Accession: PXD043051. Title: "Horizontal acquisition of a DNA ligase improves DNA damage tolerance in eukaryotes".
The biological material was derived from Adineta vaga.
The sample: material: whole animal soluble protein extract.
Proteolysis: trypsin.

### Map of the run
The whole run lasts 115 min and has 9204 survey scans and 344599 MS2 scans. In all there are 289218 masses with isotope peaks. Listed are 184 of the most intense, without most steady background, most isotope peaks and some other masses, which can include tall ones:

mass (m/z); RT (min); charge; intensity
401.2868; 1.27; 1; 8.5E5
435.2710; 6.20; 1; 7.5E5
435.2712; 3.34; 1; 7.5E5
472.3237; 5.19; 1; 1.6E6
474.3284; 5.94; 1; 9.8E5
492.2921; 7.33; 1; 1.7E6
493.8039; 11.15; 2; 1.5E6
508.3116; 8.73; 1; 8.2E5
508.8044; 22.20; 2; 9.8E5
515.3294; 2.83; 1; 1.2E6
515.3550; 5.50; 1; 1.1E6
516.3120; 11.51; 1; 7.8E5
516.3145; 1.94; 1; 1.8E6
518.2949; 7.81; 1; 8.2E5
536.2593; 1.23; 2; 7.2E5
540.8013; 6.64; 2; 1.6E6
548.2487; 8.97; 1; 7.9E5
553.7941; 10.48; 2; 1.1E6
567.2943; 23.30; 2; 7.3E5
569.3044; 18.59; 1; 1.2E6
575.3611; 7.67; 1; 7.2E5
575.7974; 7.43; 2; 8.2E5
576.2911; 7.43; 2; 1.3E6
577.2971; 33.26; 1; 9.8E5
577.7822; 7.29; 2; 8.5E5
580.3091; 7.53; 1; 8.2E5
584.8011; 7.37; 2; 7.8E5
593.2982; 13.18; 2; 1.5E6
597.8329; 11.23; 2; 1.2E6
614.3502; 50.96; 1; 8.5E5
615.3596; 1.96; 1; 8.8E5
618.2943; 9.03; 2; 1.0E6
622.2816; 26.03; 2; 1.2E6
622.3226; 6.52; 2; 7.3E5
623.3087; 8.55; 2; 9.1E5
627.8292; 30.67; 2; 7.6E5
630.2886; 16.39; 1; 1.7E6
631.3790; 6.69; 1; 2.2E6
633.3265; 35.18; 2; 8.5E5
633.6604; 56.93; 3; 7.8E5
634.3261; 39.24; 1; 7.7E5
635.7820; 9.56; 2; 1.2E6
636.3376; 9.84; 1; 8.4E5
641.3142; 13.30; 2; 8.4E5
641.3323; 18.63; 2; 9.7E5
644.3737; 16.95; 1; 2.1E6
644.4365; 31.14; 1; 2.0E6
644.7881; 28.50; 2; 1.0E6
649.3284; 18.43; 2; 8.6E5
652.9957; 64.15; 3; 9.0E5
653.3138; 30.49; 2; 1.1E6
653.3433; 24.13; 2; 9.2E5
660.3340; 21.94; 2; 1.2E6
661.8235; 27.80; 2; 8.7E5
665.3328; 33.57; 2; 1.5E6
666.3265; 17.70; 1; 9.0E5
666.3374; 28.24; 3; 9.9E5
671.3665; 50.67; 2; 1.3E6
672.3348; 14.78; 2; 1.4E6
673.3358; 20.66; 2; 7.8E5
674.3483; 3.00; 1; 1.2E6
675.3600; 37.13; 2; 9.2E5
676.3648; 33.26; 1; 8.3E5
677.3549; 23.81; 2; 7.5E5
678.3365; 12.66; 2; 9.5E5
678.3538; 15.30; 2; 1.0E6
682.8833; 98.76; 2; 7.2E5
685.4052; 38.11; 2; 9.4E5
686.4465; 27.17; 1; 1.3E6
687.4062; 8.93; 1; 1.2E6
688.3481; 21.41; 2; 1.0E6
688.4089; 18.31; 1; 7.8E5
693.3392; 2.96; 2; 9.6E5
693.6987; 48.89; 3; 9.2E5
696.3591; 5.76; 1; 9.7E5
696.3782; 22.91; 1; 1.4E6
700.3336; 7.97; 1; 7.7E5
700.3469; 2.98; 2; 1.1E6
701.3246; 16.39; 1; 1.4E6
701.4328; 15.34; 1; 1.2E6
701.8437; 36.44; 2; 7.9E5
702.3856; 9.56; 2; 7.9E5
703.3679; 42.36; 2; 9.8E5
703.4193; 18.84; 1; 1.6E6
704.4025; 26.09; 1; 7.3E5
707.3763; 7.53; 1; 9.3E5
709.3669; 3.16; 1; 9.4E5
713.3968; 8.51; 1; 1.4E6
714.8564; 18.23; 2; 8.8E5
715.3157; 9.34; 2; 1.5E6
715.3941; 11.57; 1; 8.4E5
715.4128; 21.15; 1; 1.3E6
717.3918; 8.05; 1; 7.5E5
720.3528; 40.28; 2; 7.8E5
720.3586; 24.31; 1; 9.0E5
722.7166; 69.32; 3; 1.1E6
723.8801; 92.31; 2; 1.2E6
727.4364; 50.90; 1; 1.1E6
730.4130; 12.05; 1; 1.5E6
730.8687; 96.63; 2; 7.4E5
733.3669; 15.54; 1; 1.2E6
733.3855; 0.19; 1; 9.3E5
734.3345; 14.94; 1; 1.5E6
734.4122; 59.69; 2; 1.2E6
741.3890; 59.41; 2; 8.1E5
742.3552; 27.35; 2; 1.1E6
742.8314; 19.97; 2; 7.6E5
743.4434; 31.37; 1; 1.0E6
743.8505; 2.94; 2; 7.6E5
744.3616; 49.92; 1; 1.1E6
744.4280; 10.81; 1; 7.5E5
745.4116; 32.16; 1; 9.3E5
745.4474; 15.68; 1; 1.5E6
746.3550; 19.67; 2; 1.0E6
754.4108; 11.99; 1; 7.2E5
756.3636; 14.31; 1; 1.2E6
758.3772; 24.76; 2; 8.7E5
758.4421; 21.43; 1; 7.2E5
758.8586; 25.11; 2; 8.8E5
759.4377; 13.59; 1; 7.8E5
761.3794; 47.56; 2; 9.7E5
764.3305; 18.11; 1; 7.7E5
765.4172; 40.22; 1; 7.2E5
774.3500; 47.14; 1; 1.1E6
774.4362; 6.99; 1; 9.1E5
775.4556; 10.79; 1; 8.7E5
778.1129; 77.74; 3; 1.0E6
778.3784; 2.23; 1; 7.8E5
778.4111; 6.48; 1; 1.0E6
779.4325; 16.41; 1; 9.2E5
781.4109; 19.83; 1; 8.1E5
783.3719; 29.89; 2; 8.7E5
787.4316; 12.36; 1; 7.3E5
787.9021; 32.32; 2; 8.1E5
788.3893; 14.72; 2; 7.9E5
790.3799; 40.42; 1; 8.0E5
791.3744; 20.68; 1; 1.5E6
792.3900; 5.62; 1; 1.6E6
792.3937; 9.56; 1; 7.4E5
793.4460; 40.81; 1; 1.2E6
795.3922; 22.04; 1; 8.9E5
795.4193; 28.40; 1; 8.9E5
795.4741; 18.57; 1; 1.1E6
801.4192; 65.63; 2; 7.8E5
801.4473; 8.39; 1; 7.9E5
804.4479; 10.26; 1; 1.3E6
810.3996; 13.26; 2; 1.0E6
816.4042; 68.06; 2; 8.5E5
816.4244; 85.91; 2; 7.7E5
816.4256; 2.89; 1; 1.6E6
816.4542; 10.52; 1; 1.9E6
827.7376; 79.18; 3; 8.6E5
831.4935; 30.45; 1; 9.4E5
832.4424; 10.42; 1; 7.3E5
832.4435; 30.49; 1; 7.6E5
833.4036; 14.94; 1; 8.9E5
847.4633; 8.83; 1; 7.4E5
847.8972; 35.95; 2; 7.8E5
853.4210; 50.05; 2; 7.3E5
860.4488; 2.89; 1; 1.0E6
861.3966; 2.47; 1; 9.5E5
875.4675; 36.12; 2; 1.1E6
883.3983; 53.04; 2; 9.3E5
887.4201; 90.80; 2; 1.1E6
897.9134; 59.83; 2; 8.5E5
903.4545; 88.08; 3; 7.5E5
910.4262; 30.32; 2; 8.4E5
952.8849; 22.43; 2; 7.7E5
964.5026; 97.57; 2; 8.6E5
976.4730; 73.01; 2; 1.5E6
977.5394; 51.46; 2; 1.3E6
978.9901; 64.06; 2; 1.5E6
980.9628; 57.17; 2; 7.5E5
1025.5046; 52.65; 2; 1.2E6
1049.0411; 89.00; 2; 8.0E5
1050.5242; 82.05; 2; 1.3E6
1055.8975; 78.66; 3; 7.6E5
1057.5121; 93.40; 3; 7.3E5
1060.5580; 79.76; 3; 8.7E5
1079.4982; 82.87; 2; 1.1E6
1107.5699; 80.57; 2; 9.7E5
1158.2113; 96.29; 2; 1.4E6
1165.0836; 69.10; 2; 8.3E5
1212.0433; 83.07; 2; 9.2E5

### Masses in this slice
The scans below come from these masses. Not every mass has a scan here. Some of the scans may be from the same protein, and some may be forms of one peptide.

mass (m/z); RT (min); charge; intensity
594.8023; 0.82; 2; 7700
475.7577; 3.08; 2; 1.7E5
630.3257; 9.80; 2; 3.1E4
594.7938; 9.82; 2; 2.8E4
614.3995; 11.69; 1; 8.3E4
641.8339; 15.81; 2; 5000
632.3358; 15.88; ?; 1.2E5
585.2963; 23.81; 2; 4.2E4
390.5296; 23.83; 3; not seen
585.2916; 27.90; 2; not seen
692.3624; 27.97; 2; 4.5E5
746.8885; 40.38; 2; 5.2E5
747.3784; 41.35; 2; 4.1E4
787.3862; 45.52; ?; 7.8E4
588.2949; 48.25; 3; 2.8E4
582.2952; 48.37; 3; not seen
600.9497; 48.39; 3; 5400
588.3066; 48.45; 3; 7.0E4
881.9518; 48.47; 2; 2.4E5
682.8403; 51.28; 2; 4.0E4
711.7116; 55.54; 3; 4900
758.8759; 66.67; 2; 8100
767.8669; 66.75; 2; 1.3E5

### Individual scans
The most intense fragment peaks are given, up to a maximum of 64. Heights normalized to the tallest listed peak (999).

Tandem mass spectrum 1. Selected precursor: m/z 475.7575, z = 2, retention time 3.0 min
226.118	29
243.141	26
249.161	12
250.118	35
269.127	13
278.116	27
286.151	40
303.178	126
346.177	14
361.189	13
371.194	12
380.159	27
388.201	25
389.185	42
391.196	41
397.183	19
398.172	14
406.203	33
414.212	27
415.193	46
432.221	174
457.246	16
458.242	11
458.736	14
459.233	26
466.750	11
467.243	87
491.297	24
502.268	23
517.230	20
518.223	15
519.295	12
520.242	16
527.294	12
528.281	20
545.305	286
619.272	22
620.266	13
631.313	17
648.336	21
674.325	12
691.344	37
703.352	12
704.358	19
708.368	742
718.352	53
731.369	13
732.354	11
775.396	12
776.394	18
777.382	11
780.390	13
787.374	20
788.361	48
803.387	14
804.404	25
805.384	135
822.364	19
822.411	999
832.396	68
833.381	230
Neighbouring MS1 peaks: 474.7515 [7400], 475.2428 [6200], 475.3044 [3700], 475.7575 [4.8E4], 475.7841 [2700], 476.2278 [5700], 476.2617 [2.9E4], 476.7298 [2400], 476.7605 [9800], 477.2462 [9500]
First choice: KNYIEQR
Confidence in the match: more likely than not, 80%
Alternative assignments: KNYLEQR (less likely, 20%)
Peak assignments for the first candidate:
303.178: y2
432.221: y3
545.305: y4
708.368: y5
822.411: y6
519.295: b4
648.336: b5
776.394: b6
286.151: y2-NH3
414.212: y3-H2O
415.193: y3-NH3
527.294: y4-H2O
528.281: y4-NH3
691.344: y5-NH3
346.177: y5-NH3(2+)
804.404: y6-H2O
805.384: y6-NH3
226.118: b2-NH3
388.201: b3-H2O
389.185: b3-NH3
502.268: b4-NH3
631.313: b5-NH3
491.297: a4
466.750: precursor-H2O(2+)
467.243: precursor-NH3(2+)
250.118: internal-NY-CO
278.116: internal-NY
371.194: internal-IEQ
391.196: internal-NYI
520.242: internal-NYIE

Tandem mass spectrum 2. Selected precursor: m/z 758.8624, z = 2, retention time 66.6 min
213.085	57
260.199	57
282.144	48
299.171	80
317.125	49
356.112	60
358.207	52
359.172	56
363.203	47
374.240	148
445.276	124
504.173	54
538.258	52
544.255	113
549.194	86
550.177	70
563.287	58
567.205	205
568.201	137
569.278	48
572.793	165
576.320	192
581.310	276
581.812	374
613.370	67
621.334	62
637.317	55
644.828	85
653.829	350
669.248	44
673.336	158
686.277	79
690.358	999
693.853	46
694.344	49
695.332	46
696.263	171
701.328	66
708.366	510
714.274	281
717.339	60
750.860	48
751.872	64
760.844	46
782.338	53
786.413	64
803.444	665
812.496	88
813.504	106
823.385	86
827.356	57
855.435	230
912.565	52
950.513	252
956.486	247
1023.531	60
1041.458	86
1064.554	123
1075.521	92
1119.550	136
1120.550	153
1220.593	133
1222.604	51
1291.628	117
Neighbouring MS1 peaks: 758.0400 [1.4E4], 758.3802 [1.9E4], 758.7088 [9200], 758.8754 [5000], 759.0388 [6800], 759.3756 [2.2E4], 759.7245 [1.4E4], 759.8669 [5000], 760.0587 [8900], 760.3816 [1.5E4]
First choice: [Glu->pyro-Glu]-EDEPNFINMANLK
Confidence in the match: more likely than not, 70%
Alternative assignments: something else (less likely, 30%)
Peak assignments:
260.199: y2
374.240: y3
445.276: y4
576.320: y5
690.358: y6
803.444: y7
950.513: y8
1064.554: y9
581.310: y10(2+)
356.112: b3
567.205: b5
714.274: b6
827.356: b7
673.336: y6-NH3
786.413: y7-NH3
572.793: y10-NH3(2+)
637.317: y11-NH3(2+)
694.344: y12-H2O(2+)
549.194: b5-H2O
550.177: b5-NH3
696.263: b6-H2O
686.277: a6
299.171: internal-ANL
359.172: internal-PNF
717.339: internal-PNFINM
581.812: y10(2+) iso1

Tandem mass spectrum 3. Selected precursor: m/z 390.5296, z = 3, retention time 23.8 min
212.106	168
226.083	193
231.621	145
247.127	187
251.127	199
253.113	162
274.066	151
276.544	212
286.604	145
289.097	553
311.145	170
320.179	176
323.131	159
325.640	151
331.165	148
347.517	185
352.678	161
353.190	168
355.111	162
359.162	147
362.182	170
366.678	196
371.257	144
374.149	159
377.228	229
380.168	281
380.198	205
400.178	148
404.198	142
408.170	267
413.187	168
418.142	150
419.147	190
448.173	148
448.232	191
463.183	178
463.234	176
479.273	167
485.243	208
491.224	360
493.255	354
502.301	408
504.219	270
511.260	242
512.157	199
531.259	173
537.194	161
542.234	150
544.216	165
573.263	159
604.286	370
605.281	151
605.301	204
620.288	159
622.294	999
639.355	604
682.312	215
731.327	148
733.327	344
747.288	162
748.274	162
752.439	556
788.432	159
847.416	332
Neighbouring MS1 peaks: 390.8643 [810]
First choice: C[Carbamidomethyl]QELHNQLK
Confidence in the match: highly likely, 90%
Peak assignments:
502.301: y4
639.355: y5
320.179: y5(2+)
752.439: y6
289.097: b2
418.142: b3
325.640: b5-H2O(2+)

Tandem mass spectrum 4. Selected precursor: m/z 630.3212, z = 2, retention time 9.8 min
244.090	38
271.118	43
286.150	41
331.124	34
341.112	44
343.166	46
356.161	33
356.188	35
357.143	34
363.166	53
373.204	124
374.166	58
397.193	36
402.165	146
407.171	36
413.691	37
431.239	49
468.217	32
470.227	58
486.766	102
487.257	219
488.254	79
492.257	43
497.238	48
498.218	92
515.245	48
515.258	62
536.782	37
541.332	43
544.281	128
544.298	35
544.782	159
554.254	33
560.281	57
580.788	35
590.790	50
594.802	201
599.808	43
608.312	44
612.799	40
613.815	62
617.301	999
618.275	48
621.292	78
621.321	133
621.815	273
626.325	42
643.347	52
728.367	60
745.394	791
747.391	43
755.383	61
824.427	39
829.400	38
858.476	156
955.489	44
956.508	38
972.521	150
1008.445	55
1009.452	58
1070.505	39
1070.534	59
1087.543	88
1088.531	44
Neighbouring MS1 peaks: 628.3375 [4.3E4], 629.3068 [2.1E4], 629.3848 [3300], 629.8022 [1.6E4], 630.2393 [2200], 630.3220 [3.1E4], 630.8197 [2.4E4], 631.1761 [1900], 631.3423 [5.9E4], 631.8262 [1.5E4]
First choice: ATDNLKGEQQR
Confidence in the match: almost certain, 99%
Peak assignments:
431.239: y3
560.281: y4
617.301: y5
745.394: y6
373.204: y6(2+)
858.476: y7
972.521: y8
486.766: y8(2+)
1087.543: y9
544.281: y9(2+)
594.802: y10(2+)
402.165: b4
515.245: b5
643.347: b6
829.400: b8
286.150: y2-NH3
728.367: y6-NH3
955.489: y8-NH3
1070.534: y9-NH3
497.238: b5-H2O
498.218: b5-NH3
626.325: b6-NH3
470.227: b9-H2O(2+)
374.166: a4
621.321: precursor-H2O(2+)
621.815: precursor-NH3(2+)
331.124: internal-TDN
544.782: y9(2+) iso1

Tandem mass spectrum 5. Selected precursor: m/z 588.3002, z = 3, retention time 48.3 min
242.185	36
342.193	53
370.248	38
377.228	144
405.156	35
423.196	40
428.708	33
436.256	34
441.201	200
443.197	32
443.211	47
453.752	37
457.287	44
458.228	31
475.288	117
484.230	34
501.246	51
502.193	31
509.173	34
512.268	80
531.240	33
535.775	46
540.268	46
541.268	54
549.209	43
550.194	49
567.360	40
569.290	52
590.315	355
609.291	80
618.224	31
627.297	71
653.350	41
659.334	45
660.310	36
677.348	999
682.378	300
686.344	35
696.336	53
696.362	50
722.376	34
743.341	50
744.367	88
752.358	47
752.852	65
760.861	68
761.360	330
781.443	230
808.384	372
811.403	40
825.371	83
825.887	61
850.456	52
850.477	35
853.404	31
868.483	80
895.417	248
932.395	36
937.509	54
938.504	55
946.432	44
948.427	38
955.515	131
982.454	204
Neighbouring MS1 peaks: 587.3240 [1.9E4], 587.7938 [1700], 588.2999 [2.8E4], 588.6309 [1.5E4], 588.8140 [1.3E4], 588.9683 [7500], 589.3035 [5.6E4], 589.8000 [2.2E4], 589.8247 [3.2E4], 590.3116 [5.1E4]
First choice: LKPLDDVSSM[Oxidation]SDAQLK
Confidence in the match: highly likely, 90%
Peak assignments:
808.384: y7
895.417: y8
982.454: y9
541.268: y10(2+)
761.360: y14(2+)
242.185: b2
567.360: b5
682.378: b6
781.443: b7
868.483: b8
955.515: b9
752.358: b14(2+)
370.248: y3-H2O
752.852: y14-NH3(2+)
850.477: b8-H2O
937.509: b9-H2O
743.341: b14-H2O(2+)
441.201: internal-PLDD
540.268: internal-PLDDV
627.297: internal-PLDDVS
938.504: b9-H2O iso1

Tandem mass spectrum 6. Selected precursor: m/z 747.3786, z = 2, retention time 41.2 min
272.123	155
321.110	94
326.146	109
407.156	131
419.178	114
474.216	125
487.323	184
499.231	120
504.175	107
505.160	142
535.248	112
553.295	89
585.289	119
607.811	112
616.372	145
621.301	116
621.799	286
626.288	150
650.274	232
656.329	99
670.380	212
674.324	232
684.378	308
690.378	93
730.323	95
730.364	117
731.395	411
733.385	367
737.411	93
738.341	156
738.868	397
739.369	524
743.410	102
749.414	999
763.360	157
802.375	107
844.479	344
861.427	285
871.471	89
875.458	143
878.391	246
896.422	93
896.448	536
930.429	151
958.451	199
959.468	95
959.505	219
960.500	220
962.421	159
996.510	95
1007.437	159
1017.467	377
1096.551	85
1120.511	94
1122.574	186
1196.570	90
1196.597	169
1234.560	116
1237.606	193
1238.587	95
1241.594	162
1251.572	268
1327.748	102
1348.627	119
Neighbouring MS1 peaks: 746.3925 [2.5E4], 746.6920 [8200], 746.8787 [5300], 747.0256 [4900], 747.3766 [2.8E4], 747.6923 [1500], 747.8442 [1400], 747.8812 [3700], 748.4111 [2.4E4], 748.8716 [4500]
First choice: KQDYDIN[Deamidated]ELNIK
Confidence in the match: almost certain, 99%
Peak assignments:
487.323: y4
616.372: y5
731.395: y6
844.479: y7
959.505: y8
1122.574: y9
1237.606: y10
535.248: b4
650.274: b5
763.360: b6
878.391: b7
1007.437: b8
1120.511: b9
1234.560: b10
674.324: b11(2+)
1348.627: y11-NH3
738.868: precursor-NH3(2+)
407.156: internal-QDY
739.369: precursor-NH3(2+) iso1

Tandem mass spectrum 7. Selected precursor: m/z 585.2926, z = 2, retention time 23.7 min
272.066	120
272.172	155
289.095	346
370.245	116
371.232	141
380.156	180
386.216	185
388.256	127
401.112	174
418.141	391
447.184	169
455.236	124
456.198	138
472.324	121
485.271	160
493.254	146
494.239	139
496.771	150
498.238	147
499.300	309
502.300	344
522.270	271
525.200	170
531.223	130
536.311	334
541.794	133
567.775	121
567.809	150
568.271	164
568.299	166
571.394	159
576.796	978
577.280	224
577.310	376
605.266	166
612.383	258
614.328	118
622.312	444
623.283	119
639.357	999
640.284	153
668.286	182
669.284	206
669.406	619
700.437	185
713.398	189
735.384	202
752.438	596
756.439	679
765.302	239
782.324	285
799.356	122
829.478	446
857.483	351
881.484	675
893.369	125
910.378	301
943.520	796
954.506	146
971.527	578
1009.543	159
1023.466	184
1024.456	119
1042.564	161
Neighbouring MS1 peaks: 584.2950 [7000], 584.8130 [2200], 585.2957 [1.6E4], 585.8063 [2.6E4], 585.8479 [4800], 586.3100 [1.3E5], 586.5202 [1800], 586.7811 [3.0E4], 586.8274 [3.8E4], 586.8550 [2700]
The same neutral mass as scan 3, in a different charge state and at about the same time. Shared peaks include that scan's b2, b3, y4, y5 and y6.
First choice: C[Carbamidomethyl]QELHNQLK
Confidence in the match: almost certain, 99%
Peak assignments:
388.256: y3
502.300: y4
639.357: y5
752.438: y6
881.484: y7
1009.543: y8
289.095: b2
418.141: b3
531.223: b4
668.286: b5
782.324: b6
910.378: b7
1023.466: b8
370.245: y3-H2O
371.232: y3-NH3
485.271: y4-NH3
272.066: b2-NH3
401.112: b3-NH3
765.302: b6-NH3
893.369: b7-NH3
447.184: b7-NH3(2+)
640.284: a5
493.254: internal-LHNQ
494.239: internal-ELHN

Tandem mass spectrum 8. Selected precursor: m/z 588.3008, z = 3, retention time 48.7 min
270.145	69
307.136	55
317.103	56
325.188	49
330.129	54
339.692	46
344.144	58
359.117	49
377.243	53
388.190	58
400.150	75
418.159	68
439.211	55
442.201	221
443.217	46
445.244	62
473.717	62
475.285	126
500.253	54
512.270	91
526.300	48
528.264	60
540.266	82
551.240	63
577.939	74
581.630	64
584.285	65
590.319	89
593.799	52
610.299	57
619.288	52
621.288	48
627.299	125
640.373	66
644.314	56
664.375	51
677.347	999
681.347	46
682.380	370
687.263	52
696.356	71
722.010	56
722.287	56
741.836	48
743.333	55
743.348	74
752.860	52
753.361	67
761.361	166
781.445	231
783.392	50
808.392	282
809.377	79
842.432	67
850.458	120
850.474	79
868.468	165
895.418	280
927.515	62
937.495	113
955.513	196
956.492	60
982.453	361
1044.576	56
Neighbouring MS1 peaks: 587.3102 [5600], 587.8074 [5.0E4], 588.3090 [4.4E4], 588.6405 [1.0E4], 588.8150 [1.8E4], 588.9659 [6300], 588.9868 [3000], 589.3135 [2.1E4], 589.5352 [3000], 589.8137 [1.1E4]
Same precursor as scan 5 and at about the same time. The peaks in common include scan 5's b6, b7, b9, y7, y8, y9 and y14(2+).
First choice: LKPLDDVSSM[Oxidation]SDAQLK
Confidence in the match: highly likely, 90%
Peak assignments:
808.392: y7
895.418: y8
982.453: y9
761.361: y14(2+)
682.380: b6
781.445: b7
955.513: b9
439.211: y8-H2O(2+)
664.375: b6-H2O
850.474: b8-H2O
937.495: b9-H2O
743.348: b14-H2O(2+)
927.515: a9
330.129: internal-DDV
344.144: internal-LDD
443.217: internal-LDDV
540.266: internal-PLDDV
627.299: internal-PLDDVS

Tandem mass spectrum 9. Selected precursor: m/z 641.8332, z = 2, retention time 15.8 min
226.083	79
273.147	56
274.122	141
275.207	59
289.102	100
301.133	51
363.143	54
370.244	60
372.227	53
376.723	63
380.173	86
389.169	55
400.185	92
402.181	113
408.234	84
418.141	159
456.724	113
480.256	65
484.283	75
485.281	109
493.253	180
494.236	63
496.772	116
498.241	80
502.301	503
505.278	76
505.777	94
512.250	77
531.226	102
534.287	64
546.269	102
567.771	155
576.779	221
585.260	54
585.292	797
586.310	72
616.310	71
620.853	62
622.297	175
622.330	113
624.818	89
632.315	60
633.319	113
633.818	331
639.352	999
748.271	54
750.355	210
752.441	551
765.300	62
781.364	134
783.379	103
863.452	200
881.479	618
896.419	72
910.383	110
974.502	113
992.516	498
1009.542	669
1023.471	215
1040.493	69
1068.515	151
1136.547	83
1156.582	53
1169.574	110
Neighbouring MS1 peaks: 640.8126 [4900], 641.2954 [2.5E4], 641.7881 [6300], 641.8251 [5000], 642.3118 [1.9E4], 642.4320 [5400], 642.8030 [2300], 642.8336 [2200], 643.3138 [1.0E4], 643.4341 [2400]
Relative to scan 7, this peptide measures about 113.08 Da heavier. Recurring here: scan 7's y4, y5, y6, y7 and y8. Moved by the same mass: that scan's b2 to 402.181 (b3 here), b3 to 531.226 (b4 here), b5 to 781.364 (b6 here), b7 to 1023.471 (b8 here), b8 to 1136.547 (b9 here).
First choice: LC[Carbamidomethyl]QELHNQLK
Confidence in the match: almost certain, 99%
Peak assignments:
502.301: y4
639.352: y5
752.441: y6
376.723: y6(2+)
881.479: y7
1009.542: y8
505.278: y8(2+)
1169.574: y9
585.292: y9(2+)
274.122: b2
402.181: b3
531.226: b4
781.364: b6
1023.471: b8
1136.547: b9
370.244: y3-H2O
485.281: y4-NH3
622.330: y5-NH3
992.516: y8-NH3
576.779: y9-NH3(2+)
633.319: precursor-NH3(2+)
418.141: internal-C[Carbamidomethyl]QE
493.253: internal-LHNQ
494.236: internal-ELHN
505.777: y8(2+) iso1

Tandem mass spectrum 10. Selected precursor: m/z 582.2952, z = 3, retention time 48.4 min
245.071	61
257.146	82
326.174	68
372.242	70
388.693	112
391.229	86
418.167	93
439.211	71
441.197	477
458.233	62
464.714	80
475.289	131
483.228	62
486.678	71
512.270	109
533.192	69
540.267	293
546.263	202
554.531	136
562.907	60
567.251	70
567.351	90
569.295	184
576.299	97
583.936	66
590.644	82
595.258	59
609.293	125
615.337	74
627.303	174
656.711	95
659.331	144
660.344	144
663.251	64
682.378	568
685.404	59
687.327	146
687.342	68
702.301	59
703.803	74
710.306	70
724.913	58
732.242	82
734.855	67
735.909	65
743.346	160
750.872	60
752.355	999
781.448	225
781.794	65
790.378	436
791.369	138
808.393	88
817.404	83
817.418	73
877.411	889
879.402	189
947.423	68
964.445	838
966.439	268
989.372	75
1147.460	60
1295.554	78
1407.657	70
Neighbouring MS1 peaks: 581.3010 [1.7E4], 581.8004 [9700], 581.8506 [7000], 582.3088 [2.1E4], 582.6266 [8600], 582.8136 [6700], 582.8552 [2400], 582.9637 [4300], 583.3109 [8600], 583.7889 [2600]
First choice: LKPLDDVSSM[Oxidation]S[Dehydrated]DAQLK
Confidence in the match: less likely, 15%
Alternative assignments: LKPLDDVSSM[Oxidation]SD[Dehydrated]AQLK (less likely, 10%); LKPLDDVSS[Dehydrated]M[Oxidation]SDAQLK (less likely, 10%); something else (more likely than not, 65%)
Peak assignments for the first candidate:
790.378: y7
877.411: y8
439.211: y8(2+)
964.445: y9
752.355: y14(2+)
567.351: b5
682.378: b6
781.448: b7
391.229: b7(2+)
743.346: b14(2+)
947.423: y9-NH3
576.299: precursor-H2O(3+)
326.174: internal-PLD
441.197: internal-PLDD
540.267: internal-PLDDV
627.303: internal-PLDDVS

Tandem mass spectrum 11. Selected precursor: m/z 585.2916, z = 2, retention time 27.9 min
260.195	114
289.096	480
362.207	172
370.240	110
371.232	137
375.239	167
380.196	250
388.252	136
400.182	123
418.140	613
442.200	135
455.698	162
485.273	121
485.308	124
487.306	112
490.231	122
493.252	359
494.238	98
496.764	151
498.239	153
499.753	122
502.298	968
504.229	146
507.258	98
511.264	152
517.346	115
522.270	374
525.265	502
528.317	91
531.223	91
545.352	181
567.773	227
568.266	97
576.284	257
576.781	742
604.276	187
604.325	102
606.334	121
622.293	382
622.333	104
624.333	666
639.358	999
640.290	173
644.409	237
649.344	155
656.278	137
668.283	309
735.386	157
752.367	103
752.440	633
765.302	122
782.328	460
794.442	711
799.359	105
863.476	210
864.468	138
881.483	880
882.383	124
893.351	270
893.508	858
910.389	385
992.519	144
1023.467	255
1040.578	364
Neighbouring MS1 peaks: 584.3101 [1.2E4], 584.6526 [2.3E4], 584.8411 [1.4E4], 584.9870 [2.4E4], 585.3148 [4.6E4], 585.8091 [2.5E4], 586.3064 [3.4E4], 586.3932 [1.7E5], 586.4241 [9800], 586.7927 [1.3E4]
The same neutral mass as scan 3, at another charge, but 4 min later. Recurring here: that scan's b2, b3, y4, y5 and y6.
First choice: C[Carbamidomethyl]QELHNQLK
Confidence in the match: almost certain, 99%
Peak assignments:
260.195: y2
388.252: y3
502.298: y4
639.358: y5
752.440: y6
881.483: y7
289.096: b2
418.140: b3
531.223: b4
668.283: b5
782.328: b6
910.389: b7
455.698: b7(2+)
1023.467: b8
371.232: y3-NH3
485.273: y4-NH3
622.333: y5-NH3
863.476: y7-H2O
864.468: y7-NH3
992.519: y8-NH3
496.764: y8-NH3(2+)
765.302: b6-NH3
893.351: b7-NH3
640.290: a5
882.383: a7
576.284: precursor-H2O(2+)
576.781: precursor-NH3(2+)
380.196: internal-ELH
493.252: internal-LHNQ
494.238: internal-ELHN

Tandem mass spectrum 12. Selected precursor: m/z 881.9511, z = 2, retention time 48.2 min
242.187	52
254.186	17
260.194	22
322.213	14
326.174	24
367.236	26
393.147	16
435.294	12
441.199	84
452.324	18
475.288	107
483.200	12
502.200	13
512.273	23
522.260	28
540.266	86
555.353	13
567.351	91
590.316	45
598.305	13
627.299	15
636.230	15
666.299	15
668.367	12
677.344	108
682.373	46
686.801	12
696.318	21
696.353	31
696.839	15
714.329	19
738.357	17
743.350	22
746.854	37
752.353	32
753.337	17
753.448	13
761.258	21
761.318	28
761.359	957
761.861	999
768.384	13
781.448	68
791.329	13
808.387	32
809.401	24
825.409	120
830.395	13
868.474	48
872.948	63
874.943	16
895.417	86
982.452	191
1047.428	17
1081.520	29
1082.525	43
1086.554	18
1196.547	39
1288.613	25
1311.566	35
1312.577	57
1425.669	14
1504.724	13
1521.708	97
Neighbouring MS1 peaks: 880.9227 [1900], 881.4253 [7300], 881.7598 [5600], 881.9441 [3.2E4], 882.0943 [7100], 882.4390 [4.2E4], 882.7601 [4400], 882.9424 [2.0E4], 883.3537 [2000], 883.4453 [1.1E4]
The same neutral mass as scan 8, at another charge and at about the same time. Shared peaks include scan 8's b6, b7, y7, y8, y9 and y14(2+).
First choice: LKPLDDVSSM[Oxidation]SDAQLK
Confidence in the match: almost certain, 99%
Peak assignments:
260.194: y2
808.387: y7
895.417: y8
982.452: y9
1081.520: y10
1196.547: y11
1311.566: y12
1521.708: y14
761.359: y14(2+)
825.409: y15(2+)
242.187: b2
452.324: b4
567.351: b5
682.373: b6
781.448: b7
868.474: b8
752.353: b14(2+)
322.213: b3-NH3
435.294: b4-NH3
743.350: b14-H2O(2+)
753.448: a7
872.948: precursor-H2O(2+)
326.174: internal-PLD
441.199: internal-PLDD
540.266: internal-PLDDV
627.299: internal-PLDDVS
761.861: y14(2+) iso1

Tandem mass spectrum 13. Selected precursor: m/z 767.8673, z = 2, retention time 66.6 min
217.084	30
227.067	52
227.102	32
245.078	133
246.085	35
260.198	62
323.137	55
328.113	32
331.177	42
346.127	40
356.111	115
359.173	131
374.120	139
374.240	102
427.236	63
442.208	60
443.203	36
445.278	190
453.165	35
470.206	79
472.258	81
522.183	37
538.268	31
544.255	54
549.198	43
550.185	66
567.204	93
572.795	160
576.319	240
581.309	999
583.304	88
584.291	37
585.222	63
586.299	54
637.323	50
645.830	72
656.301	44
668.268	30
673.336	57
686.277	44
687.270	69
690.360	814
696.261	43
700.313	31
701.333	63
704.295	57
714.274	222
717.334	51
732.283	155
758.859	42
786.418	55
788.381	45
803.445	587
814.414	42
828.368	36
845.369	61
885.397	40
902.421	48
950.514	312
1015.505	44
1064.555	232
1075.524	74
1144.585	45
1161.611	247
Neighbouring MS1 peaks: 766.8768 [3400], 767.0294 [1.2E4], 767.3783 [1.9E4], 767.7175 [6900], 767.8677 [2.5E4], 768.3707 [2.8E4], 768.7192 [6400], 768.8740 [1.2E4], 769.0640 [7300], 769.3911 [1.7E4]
First choice: EDEPNFINMANLK
Confidence in the match: almost certain, 99%
Peak assignments:
260.198: y2
374.240: y3
445.278: y4
576.319: y5
690.360: y6
803.445: y7
950.514: y8
1064.555: y9
1161.611: y10
581.309: y10(2+)
645.830: y11(2+)
245.078: b2
374.120: b3
585.222: b5
732.283: b6
845.369: b7
673.336: y6-NH3
786.418: y7-NH3
1144.585: y10-NH3
572.795: y10-NH3(2+)
637.323: y11-NH3(2+)
227.067: b2-H2O
356.111: b3-H2O
453.165: b4-H2O
567.204: b5-H2O
714.274: b6-H2O
217.084: a2
346.127: a3
704.295: a6
758.859: precursor-H2O(2+)
227.102: internal-EP
359.173: internal-PNF
472.258: internal-PNFI
586.299: internal-PNFIN

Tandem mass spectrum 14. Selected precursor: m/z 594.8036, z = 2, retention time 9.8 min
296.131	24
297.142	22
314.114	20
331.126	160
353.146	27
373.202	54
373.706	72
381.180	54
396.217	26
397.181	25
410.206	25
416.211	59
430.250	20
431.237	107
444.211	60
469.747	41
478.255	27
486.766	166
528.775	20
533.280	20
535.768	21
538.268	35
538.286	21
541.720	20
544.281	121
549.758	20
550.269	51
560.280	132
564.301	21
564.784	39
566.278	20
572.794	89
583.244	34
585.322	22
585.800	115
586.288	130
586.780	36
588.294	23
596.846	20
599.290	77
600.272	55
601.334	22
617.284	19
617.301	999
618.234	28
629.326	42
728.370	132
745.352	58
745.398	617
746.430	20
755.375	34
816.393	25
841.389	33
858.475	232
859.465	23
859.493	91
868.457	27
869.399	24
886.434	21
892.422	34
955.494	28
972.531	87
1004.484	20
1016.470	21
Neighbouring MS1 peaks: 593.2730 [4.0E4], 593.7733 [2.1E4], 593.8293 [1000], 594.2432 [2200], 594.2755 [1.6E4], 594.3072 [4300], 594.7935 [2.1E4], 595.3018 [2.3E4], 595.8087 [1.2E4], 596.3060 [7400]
Relative to scan 4, this peptide measures about 71.04 Da lighter. The two peak together, so the shorter may have broken off the longer in the ion source. Recurring here: scan 4's y4, y5, y6, y6(2+), y7, y8, y8(2+) and y9(2+). Moved by the same mass: that scan's b4 to 331.126 (b3 here), b5 to 444.211 (b4 here).
First choice: TDNLKGEQQR
Confidence in the match: almost certain, 99%
Peak assignments:
431.237: y3
560.280: y4
617.301: y5
745.398: y6
373.202: y6(2+)
858.475: y7
972.531: y8
486.766: y8(2+)
544.281: y9(2+)
331.126: b3
444.211: b4
629.326: b6
886.434: b8
599.290: y5-H2O
600.272: y5-NH3
728.370: y6-NH3
955.494: y8-NH3
478.255: y8-NH3(2+)
535.768: y9-NH3(2+)
869.399: b8-NH3
601.334: a6
585.800: precursor-H2O(2+)
586.288: precursor-NH3(2+)

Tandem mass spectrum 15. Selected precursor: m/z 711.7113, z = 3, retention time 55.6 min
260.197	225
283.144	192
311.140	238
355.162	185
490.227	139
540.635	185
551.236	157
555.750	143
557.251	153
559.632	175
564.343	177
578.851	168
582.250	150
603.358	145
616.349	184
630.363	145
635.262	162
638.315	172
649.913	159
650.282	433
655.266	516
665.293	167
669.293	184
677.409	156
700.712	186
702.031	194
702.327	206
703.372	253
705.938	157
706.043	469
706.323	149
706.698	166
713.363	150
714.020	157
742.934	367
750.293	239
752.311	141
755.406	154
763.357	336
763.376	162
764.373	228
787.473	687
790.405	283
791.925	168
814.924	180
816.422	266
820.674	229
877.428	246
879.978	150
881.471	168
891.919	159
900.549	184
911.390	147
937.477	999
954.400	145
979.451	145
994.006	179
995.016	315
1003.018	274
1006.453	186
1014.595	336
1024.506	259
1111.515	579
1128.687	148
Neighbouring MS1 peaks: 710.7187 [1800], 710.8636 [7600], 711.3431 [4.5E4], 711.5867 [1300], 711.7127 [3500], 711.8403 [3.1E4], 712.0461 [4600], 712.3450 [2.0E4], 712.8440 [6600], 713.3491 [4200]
Against scan 6, this peptide measures about 639.37 Da heavier. Recurring here: scan 6's b5 and b6. Moved by the same mass, divided by the ion's charge: scan 6's b11(2+) to 994.006 (b16(2+) here).
First choice: KQDYDINELNIK[Carbamidomethyl]INDIK
Confidence in the match: more likely than not, 70%
Alternative assignments: something else (less likely, 30%)
Peak assignments:
260.197: y2
787.473: y6
900.549: y7
1014.595: y8
564.343: y9(2+)
881.471: y14(2+)
1003.018: y16(2+)
650.282: b5
763.357: b6
1006.453: b8
937.477: b15(2+)
994.006: b16(2+)
355.162: b3-NH3
706.043: precursor-NH3(3+)

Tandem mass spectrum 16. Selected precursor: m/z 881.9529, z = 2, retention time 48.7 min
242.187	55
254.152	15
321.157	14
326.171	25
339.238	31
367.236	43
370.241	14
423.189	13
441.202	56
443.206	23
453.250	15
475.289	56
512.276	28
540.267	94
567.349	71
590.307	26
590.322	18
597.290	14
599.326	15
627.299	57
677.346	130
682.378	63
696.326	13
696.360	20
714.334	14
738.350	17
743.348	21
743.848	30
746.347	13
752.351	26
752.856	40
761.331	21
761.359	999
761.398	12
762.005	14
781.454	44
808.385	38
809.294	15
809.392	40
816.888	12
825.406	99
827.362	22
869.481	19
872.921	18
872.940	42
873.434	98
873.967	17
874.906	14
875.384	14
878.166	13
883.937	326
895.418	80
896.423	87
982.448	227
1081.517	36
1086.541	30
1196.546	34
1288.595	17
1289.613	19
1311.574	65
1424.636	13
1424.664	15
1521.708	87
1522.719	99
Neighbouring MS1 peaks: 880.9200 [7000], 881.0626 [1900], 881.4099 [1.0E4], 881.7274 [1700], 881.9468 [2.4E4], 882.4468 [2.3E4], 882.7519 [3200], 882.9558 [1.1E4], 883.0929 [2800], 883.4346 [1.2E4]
The same precursor as scan 12. The peaks in common include that scan's y8, y9, y10, y11, y12, y14, y14(2+) and y15(2+).
First choice: LKPLDDVSSM[Oxidation]SDAQLK
Confidence in the match: almost certain, 99%
Peak assignments:
808.385: y7
895.418: y8
982.448: y9
1081.517: y10
1196.546: y11
1311.574: y12
1424.664: y13
1521.708: y14
761.359: y14(2+)
825.406: y15(2+)
242.187: b2
339.238: b3
567.349: b5
682.378: b6
781.454: b7
752.351: b14(2+)
816.888: y15-NH3(2+)
743.348: b14-H2O(2+)
743.848: b14-NH3(2+)
872.940: precursor-H2O(2+)
873.434: precursor-NH3(2+)
326.171: internal-PLD
540.267: internal-PLDDV
627.299: internal-PLDDVS
752.856: b14(2+) iso1
809.392: y7 iso1
896.423: y8 iso1
1522.719: y14 iso1

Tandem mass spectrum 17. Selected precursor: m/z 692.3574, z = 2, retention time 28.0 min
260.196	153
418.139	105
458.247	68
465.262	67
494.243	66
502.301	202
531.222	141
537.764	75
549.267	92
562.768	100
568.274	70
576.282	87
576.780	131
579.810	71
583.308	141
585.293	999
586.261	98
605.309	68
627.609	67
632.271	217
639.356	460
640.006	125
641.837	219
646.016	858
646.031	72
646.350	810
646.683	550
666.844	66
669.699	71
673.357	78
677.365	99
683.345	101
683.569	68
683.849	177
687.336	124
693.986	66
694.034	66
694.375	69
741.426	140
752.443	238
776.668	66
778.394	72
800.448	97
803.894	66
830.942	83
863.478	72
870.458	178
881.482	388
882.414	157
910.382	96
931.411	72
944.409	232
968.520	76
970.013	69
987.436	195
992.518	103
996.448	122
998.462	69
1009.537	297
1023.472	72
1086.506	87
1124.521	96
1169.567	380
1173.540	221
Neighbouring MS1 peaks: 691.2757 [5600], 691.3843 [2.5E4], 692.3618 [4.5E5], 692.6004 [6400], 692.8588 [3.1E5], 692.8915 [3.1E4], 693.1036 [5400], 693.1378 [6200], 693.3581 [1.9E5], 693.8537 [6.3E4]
Relative to scan 9, the neutral mass is about 101.05 Da heavier. The peaks in common include scan 9's y4, y5, y6, y7 and y8. Shifted by that mass: scan 9's b4 to 632.271 (b5 here), b6 to 882.414 (b7 here), b8 to 1124.521 (b9 here).
First choice: SLC[Propionamide]QELHNQLK
Confidence in the match: more likely than not, 70%
Alternative assignments: something else (less likely, 30%)
Peak assignments:
260.196: y2
502.301: y4
639.356: y5
752.443: y6
881.482: y7
1009.537: y8
632.271: b5
882.414: b7
996.448: b8
1124.521: b9
562.768: b9(2+)
863.478: y7-H2O
992.518: y8-NH3
683.345: precursor-H2O(2+)
683.849: precursor-NH3(2+)

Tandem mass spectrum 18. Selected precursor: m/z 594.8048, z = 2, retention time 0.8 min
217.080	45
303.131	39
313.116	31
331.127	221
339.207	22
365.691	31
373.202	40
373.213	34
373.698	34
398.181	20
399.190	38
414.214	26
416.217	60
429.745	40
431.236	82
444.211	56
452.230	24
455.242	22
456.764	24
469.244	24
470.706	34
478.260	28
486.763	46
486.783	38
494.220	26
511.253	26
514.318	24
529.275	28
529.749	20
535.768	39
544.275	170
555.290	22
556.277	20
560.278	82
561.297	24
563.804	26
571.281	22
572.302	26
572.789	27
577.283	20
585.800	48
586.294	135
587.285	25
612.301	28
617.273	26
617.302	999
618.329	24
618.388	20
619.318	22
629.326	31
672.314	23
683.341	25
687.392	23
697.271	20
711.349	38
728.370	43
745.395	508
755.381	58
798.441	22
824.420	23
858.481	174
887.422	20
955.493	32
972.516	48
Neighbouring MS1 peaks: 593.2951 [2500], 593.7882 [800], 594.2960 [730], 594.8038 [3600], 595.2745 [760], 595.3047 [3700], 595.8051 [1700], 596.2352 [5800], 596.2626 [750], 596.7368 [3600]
The same precursor as scan 14, but 9 min earlier. The peaks in common include that scan's y4, y5, y6, y6(2+), y7, y8, y8(2+) and y9(2+).
First choice: TDNLKGEQQR
Confidence in the match: almost certain, 99%
Peak assignments:
431.236: y3
560.278: y4
617.302: y5
745.395: y6
373.202: y6(2+)
858.481: y7
429.745: y7(2+)
972.516: y8
486.763: y8(2+)
544.275: y9(2+)
217.080: b2
331.127: b3
444.211: b4
572.302: b5
629.326: b6
414.214: y3-NH3
728.370: y6-NH3
955.493: y8-NH3
478.260: y8-NH3(2+)
535.768: y9-NH3(2+)
313.116: b3-H2O
612.301: b6-NH3
303.131: a3
416.217: a4
585.800: precursor-H2O(2+)
586.294: precursor-NH3(2+)

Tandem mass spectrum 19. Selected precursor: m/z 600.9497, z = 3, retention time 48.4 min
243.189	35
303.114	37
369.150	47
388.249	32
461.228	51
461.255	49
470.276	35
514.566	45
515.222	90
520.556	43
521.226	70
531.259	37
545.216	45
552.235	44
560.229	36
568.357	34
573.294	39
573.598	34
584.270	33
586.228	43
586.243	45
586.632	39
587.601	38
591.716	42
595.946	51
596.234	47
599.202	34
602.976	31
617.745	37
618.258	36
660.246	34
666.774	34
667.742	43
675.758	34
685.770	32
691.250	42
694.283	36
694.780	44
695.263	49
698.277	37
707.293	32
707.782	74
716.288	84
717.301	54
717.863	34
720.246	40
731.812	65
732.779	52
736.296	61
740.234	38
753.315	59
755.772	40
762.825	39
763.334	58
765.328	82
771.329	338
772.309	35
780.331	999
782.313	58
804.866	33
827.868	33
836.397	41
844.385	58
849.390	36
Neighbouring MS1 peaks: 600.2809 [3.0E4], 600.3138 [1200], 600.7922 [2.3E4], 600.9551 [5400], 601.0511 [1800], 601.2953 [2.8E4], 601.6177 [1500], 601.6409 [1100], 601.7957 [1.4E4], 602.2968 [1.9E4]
Compared with scan 16, this peptide measures about 37.94 Da heavier. Moved by the same mass, divided by the ion's charge: scan 16's b14(2+) to 771.329, y14(2+) to 780.331, y15(2+) to 844.385.
First choice: LKPLDDVSSM[Oxidation]SDAQLK with a calcium ion in place of two protons (+37.947 Da) (unlocalised)
Confidence in the match: more likely than not, 80%
Alternative assignments: LKP[Oxidation]LDDVSSMSDAQLK and a calcium ion in place of two protons (+37.947 Da), position not fixed by the fragments (less likely, 5%)
Peak assignments for the first candidate:
388.249: y3
560.229: y10(2+)
617.745: y11(2+)
731.812: y13(2+)
780.331: y14(2+)
520.556: y14(3+)
844.385: y15(2+)
707.293: b13(2+)
771.329: b14(2+)
827.868: b15(2+)
762.825: b14-NH3(2+)
763.334: b14-NH3(2+) iso1

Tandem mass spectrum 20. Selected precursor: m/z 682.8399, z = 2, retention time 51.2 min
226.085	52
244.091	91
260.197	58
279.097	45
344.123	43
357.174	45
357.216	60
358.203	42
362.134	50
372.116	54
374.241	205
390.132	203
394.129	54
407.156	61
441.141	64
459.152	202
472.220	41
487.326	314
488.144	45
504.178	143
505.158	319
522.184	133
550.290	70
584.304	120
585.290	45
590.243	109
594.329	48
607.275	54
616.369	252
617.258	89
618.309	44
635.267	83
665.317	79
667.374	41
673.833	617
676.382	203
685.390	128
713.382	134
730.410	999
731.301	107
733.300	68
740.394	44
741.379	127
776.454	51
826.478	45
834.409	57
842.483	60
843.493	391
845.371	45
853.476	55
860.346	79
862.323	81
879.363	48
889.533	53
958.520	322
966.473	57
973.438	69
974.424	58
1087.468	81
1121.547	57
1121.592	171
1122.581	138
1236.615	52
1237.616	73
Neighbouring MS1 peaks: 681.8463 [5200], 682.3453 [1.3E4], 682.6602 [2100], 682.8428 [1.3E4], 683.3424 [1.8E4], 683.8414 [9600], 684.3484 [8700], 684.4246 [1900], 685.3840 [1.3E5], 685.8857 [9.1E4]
First choice: QDYDINELNIK
Confidence in the match: almost certain, 99%
Peak assignments:
260.197: y2
374.241: y3
487.326: y4
616.369: y5
730.410: y6
843.493: y7
958.520: y8
1121.592: y9
1236.615: y10
244.091: b2
407.156: b3
522.184: b4
635.267: b5
357.216: y3-NH3
713.382: y6-NH3
226.085: b2-H2O
390.132: b3-NH3
504.178: b4-H2O
505.158: b4-NH3
617.258: b5-H2O
731.301: b6-H2O
860.346: b7-H2O
973.438: b8-H2O
1087.468: b9-H2O
607.275: a5
673.833: precursor-H2O(2+)
279.097: internal-DY
357.174: internal-INE
1237.616: y10 iso1

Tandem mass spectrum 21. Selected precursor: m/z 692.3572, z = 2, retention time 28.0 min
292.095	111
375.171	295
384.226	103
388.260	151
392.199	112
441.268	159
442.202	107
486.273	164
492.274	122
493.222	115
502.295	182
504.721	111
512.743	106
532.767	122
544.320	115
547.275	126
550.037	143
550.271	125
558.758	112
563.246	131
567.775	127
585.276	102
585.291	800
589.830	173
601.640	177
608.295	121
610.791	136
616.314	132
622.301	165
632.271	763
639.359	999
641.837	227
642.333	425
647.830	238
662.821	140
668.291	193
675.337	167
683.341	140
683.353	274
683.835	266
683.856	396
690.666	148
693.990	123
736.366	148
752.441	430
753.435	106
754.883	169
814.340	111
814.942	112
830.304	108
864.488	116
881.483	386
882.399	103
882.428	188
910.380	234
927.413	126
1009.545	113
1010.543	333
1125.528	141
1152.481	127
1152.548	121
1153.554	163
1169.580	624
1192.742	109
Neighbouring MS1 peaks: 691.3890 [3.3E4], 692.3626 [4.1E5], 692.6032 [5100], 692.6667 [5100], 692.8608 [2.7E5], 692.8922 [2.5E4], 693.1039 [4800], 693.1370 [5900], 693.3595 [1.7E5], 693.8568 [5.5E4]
Relative to scan 9, the neutral mass is about 101.05 Da heavier. The peaks in common include scan 9's y4, y5, y6, y7 and y8. Moved by the same mass: scan 9's b2 to 375.171 (b3 here), b4 to 632.271 (b5 here), b6 to 882.428 (b7 here).
First choice: SLC[Propionamide]QELHNQLK
Confidence in the match: more likely than not, 70%
Alternative assignments: something else (less likely, 30%)
Peak assignments:
388.260: y3
502.295: y4
639.359: y5
752.441: y6
881.483: y7
1009.545: y8
375.171: b3
632.271: b5
882.428: b7
610.791: b10-NH3(2+)
683.353: precursor-H2O(2+)
683.835: precursor-NH3(2+)
683.856: precursor-H2O(2+) iso1

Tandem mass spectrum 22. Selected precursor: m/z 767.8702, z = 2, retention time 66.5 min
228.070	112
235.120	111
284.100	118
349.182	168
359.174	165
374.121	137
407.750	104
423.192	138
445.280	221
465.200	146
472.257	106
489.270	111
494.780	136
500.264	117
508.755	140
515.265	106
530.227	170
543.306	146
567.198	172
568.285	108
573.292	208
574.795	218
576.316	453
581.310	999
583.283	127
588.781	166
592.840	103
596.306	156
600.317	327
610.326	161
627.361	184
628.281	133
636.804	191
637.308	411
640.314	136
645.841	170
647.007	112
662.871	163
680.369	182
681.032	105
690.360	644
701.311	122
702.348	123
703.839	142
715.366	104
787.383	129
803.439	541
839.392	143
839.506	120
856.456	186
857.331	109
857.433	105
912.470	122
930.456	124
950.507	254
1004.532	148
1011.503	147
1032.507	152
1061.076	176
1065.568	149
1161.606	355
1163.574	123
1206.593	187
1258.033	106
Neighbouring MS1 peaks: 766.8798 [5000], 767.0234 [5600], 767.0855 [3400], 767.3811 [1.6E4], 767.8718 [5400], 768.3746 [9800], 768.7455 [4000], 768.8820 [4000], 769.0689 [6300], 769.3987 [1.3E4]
The same precursor as scan 13 and at about the same time. Recurring here: scan 13's y4, y5, y6, y7, y8, y10, y10(2+) and y11(2+).
First choice: EDEPNFINMANLK
Confidence in the match: almost certain, 99%
Peak assignments:
445.280: y4
576.316: y5
690.360: y6
803.439: y7
950.507: y8
1161.606: y10
581.310: y10(2+)
645.841: y11(2+)
374.121: b3
637.308: y11-NH3(2+)
567.198: b5-H2O
359.174: internal-INM
472.257: internal-PNFI

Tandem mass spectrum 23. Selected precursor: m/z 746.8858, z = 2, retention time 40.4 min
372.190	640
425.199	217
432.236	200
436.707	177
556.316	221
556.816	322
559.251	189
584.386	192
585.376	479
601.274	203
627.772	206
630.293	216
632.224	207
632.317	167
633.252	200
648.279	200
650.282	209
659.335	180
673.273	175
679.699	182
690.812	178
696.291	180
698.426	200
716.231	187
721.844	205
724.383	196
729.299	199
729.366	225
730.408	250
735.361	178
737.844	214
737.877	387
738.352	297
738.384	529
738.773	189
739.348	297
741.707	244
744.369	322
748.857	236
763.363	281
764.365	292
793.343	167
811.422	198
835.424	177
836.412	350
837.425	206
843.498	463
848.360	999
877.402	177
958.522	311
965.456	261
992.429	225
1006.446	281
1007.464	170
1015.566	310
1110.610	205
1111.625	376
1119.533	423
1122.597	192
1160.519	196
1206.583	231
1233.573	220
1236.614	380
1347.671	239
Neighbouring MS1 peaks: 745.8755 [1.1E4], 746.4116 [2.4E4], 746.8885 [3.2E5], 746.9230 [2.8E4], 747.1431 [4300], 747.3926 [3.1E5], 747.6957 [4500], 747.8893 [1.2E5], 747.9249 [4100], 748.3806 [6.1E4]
Compared with scan 6, the neutral mass is about 0.99 Da lighter. Recurring here: scan 6's b5 and b6. Moved by the same mass: that scan's b7 to 877.402, b8 to 1006.446, b9 to 1119.533, b10 to 1233.573, y6 to 730.408.
First choice: KQDYDINELNIK
Confidence in the match: almost certain, 99%
Peak assignments:
730.408: y6
843.498: y7
958.522: y8
1236.614: y10
372.190: b3
650.282: b5
763.363: b6
877.402: b7
1006.446: b8
1119.533: b9
1233.573: b10
633.252: b5-NH3
737.877: precursor-H2O(2+)
738.384: precursor-NH3(2+)

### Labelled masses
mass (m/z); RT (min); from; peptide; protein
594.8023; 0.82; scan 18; TDNLKGEQQR; Troponin I (A0A816ES91)
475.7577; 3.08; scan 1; KNYIEQR (I or L uncertain); Troponin I (A0A816ES91)
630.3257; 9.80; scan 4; ATDNLKGEQQR; Troponin I (A0A816ES91)
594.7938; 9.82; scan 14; TDNLKGEQQR; Troponin I (A0A816ES91)
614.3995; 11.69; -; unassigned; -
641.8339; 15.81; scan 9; LC[Carbamidomethyl]QELHNQLK; Troponin I (A0A816ES91)
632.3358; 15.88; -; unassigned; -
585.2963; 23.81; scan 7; C[Carbamidomethyl]QELHNQLK; Troponin I (A0A816ES91)
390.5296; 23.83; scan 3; C[Carbamidomethyl]QELHNQLK; Troponin I (A0A816ES91)
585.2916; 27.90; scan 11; C[Carbamidomethyl]QELHNQLK; Troponin I (A0A816ES91)
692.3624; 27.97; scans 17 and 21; SLC[Propionamide]QELHNQLK (uncertain); Troponin I (A0A816ES91), if the peptide is right
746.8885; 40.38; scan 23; KQDYDINELNIK; Troponin I (A0A816ES91)
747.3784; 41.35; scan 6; KQDYDIN[Deamidated]ELNIK; Troponin I (A0A816ES91)
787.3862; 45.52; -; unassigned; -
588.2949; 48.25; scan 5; LKPLDDVSSM[Oxidation]SDAQLK; Troponin I (A0A816ES91)
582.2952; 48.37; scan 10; LKPLDDVSSM[Oxidation]S[Dehydrated]DAQLK (only a guess); Troponin I (A0A816ES91), if the peptide is right
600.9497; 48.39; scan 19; LKPLDDVSSM[Oxidation]SDAQLK, carrying a calcium ion in place of two protons (+37.947 Da) at an undetermined site (site uncertain); Troponin I (A0A816ES91)
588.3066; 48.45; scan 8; LKPLDDVSSM[Oxidation]SDAQLK; Troponin I (A0A816ES91)
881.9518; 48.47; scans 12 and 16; LKPLDDVSSM[Oxidation]SDAQLK; Troponin I (A0A816ES91)
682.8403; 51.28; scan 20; QDYDINELNIK; Troponin I (A0A816ES91)
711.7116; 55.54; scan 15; KQDYDINELNIK[Carbamidomethyl]INDIK (uncertain); Troponin I (A0A816ES91), if the peptide is right
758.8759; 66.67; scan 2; [Glu->pyro-Glu]-EDEPNFINMANLK (uncertain); Troponin I (A0A816ES91), if the peptide is right
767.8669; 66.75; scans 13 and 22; EDEPNFINMANLK; Troponin I (A0A816ES91)

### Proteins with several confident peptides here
- Scans 1, 3, 4, 5, 6, 7, 8, 9, 11, 12, 13, 14, 16, 18, 19, 20, 22 and 23: 9 peptides of Troponin I (EDS130_LOCUS27884, A0A816ES91, Adineta ricciae). These scans cover residues 56-66, 72-94, 96-105, 120-131 and 162-174 of its 210 residues. Scans 2, 10, 15, 17 and 21 may belong here too.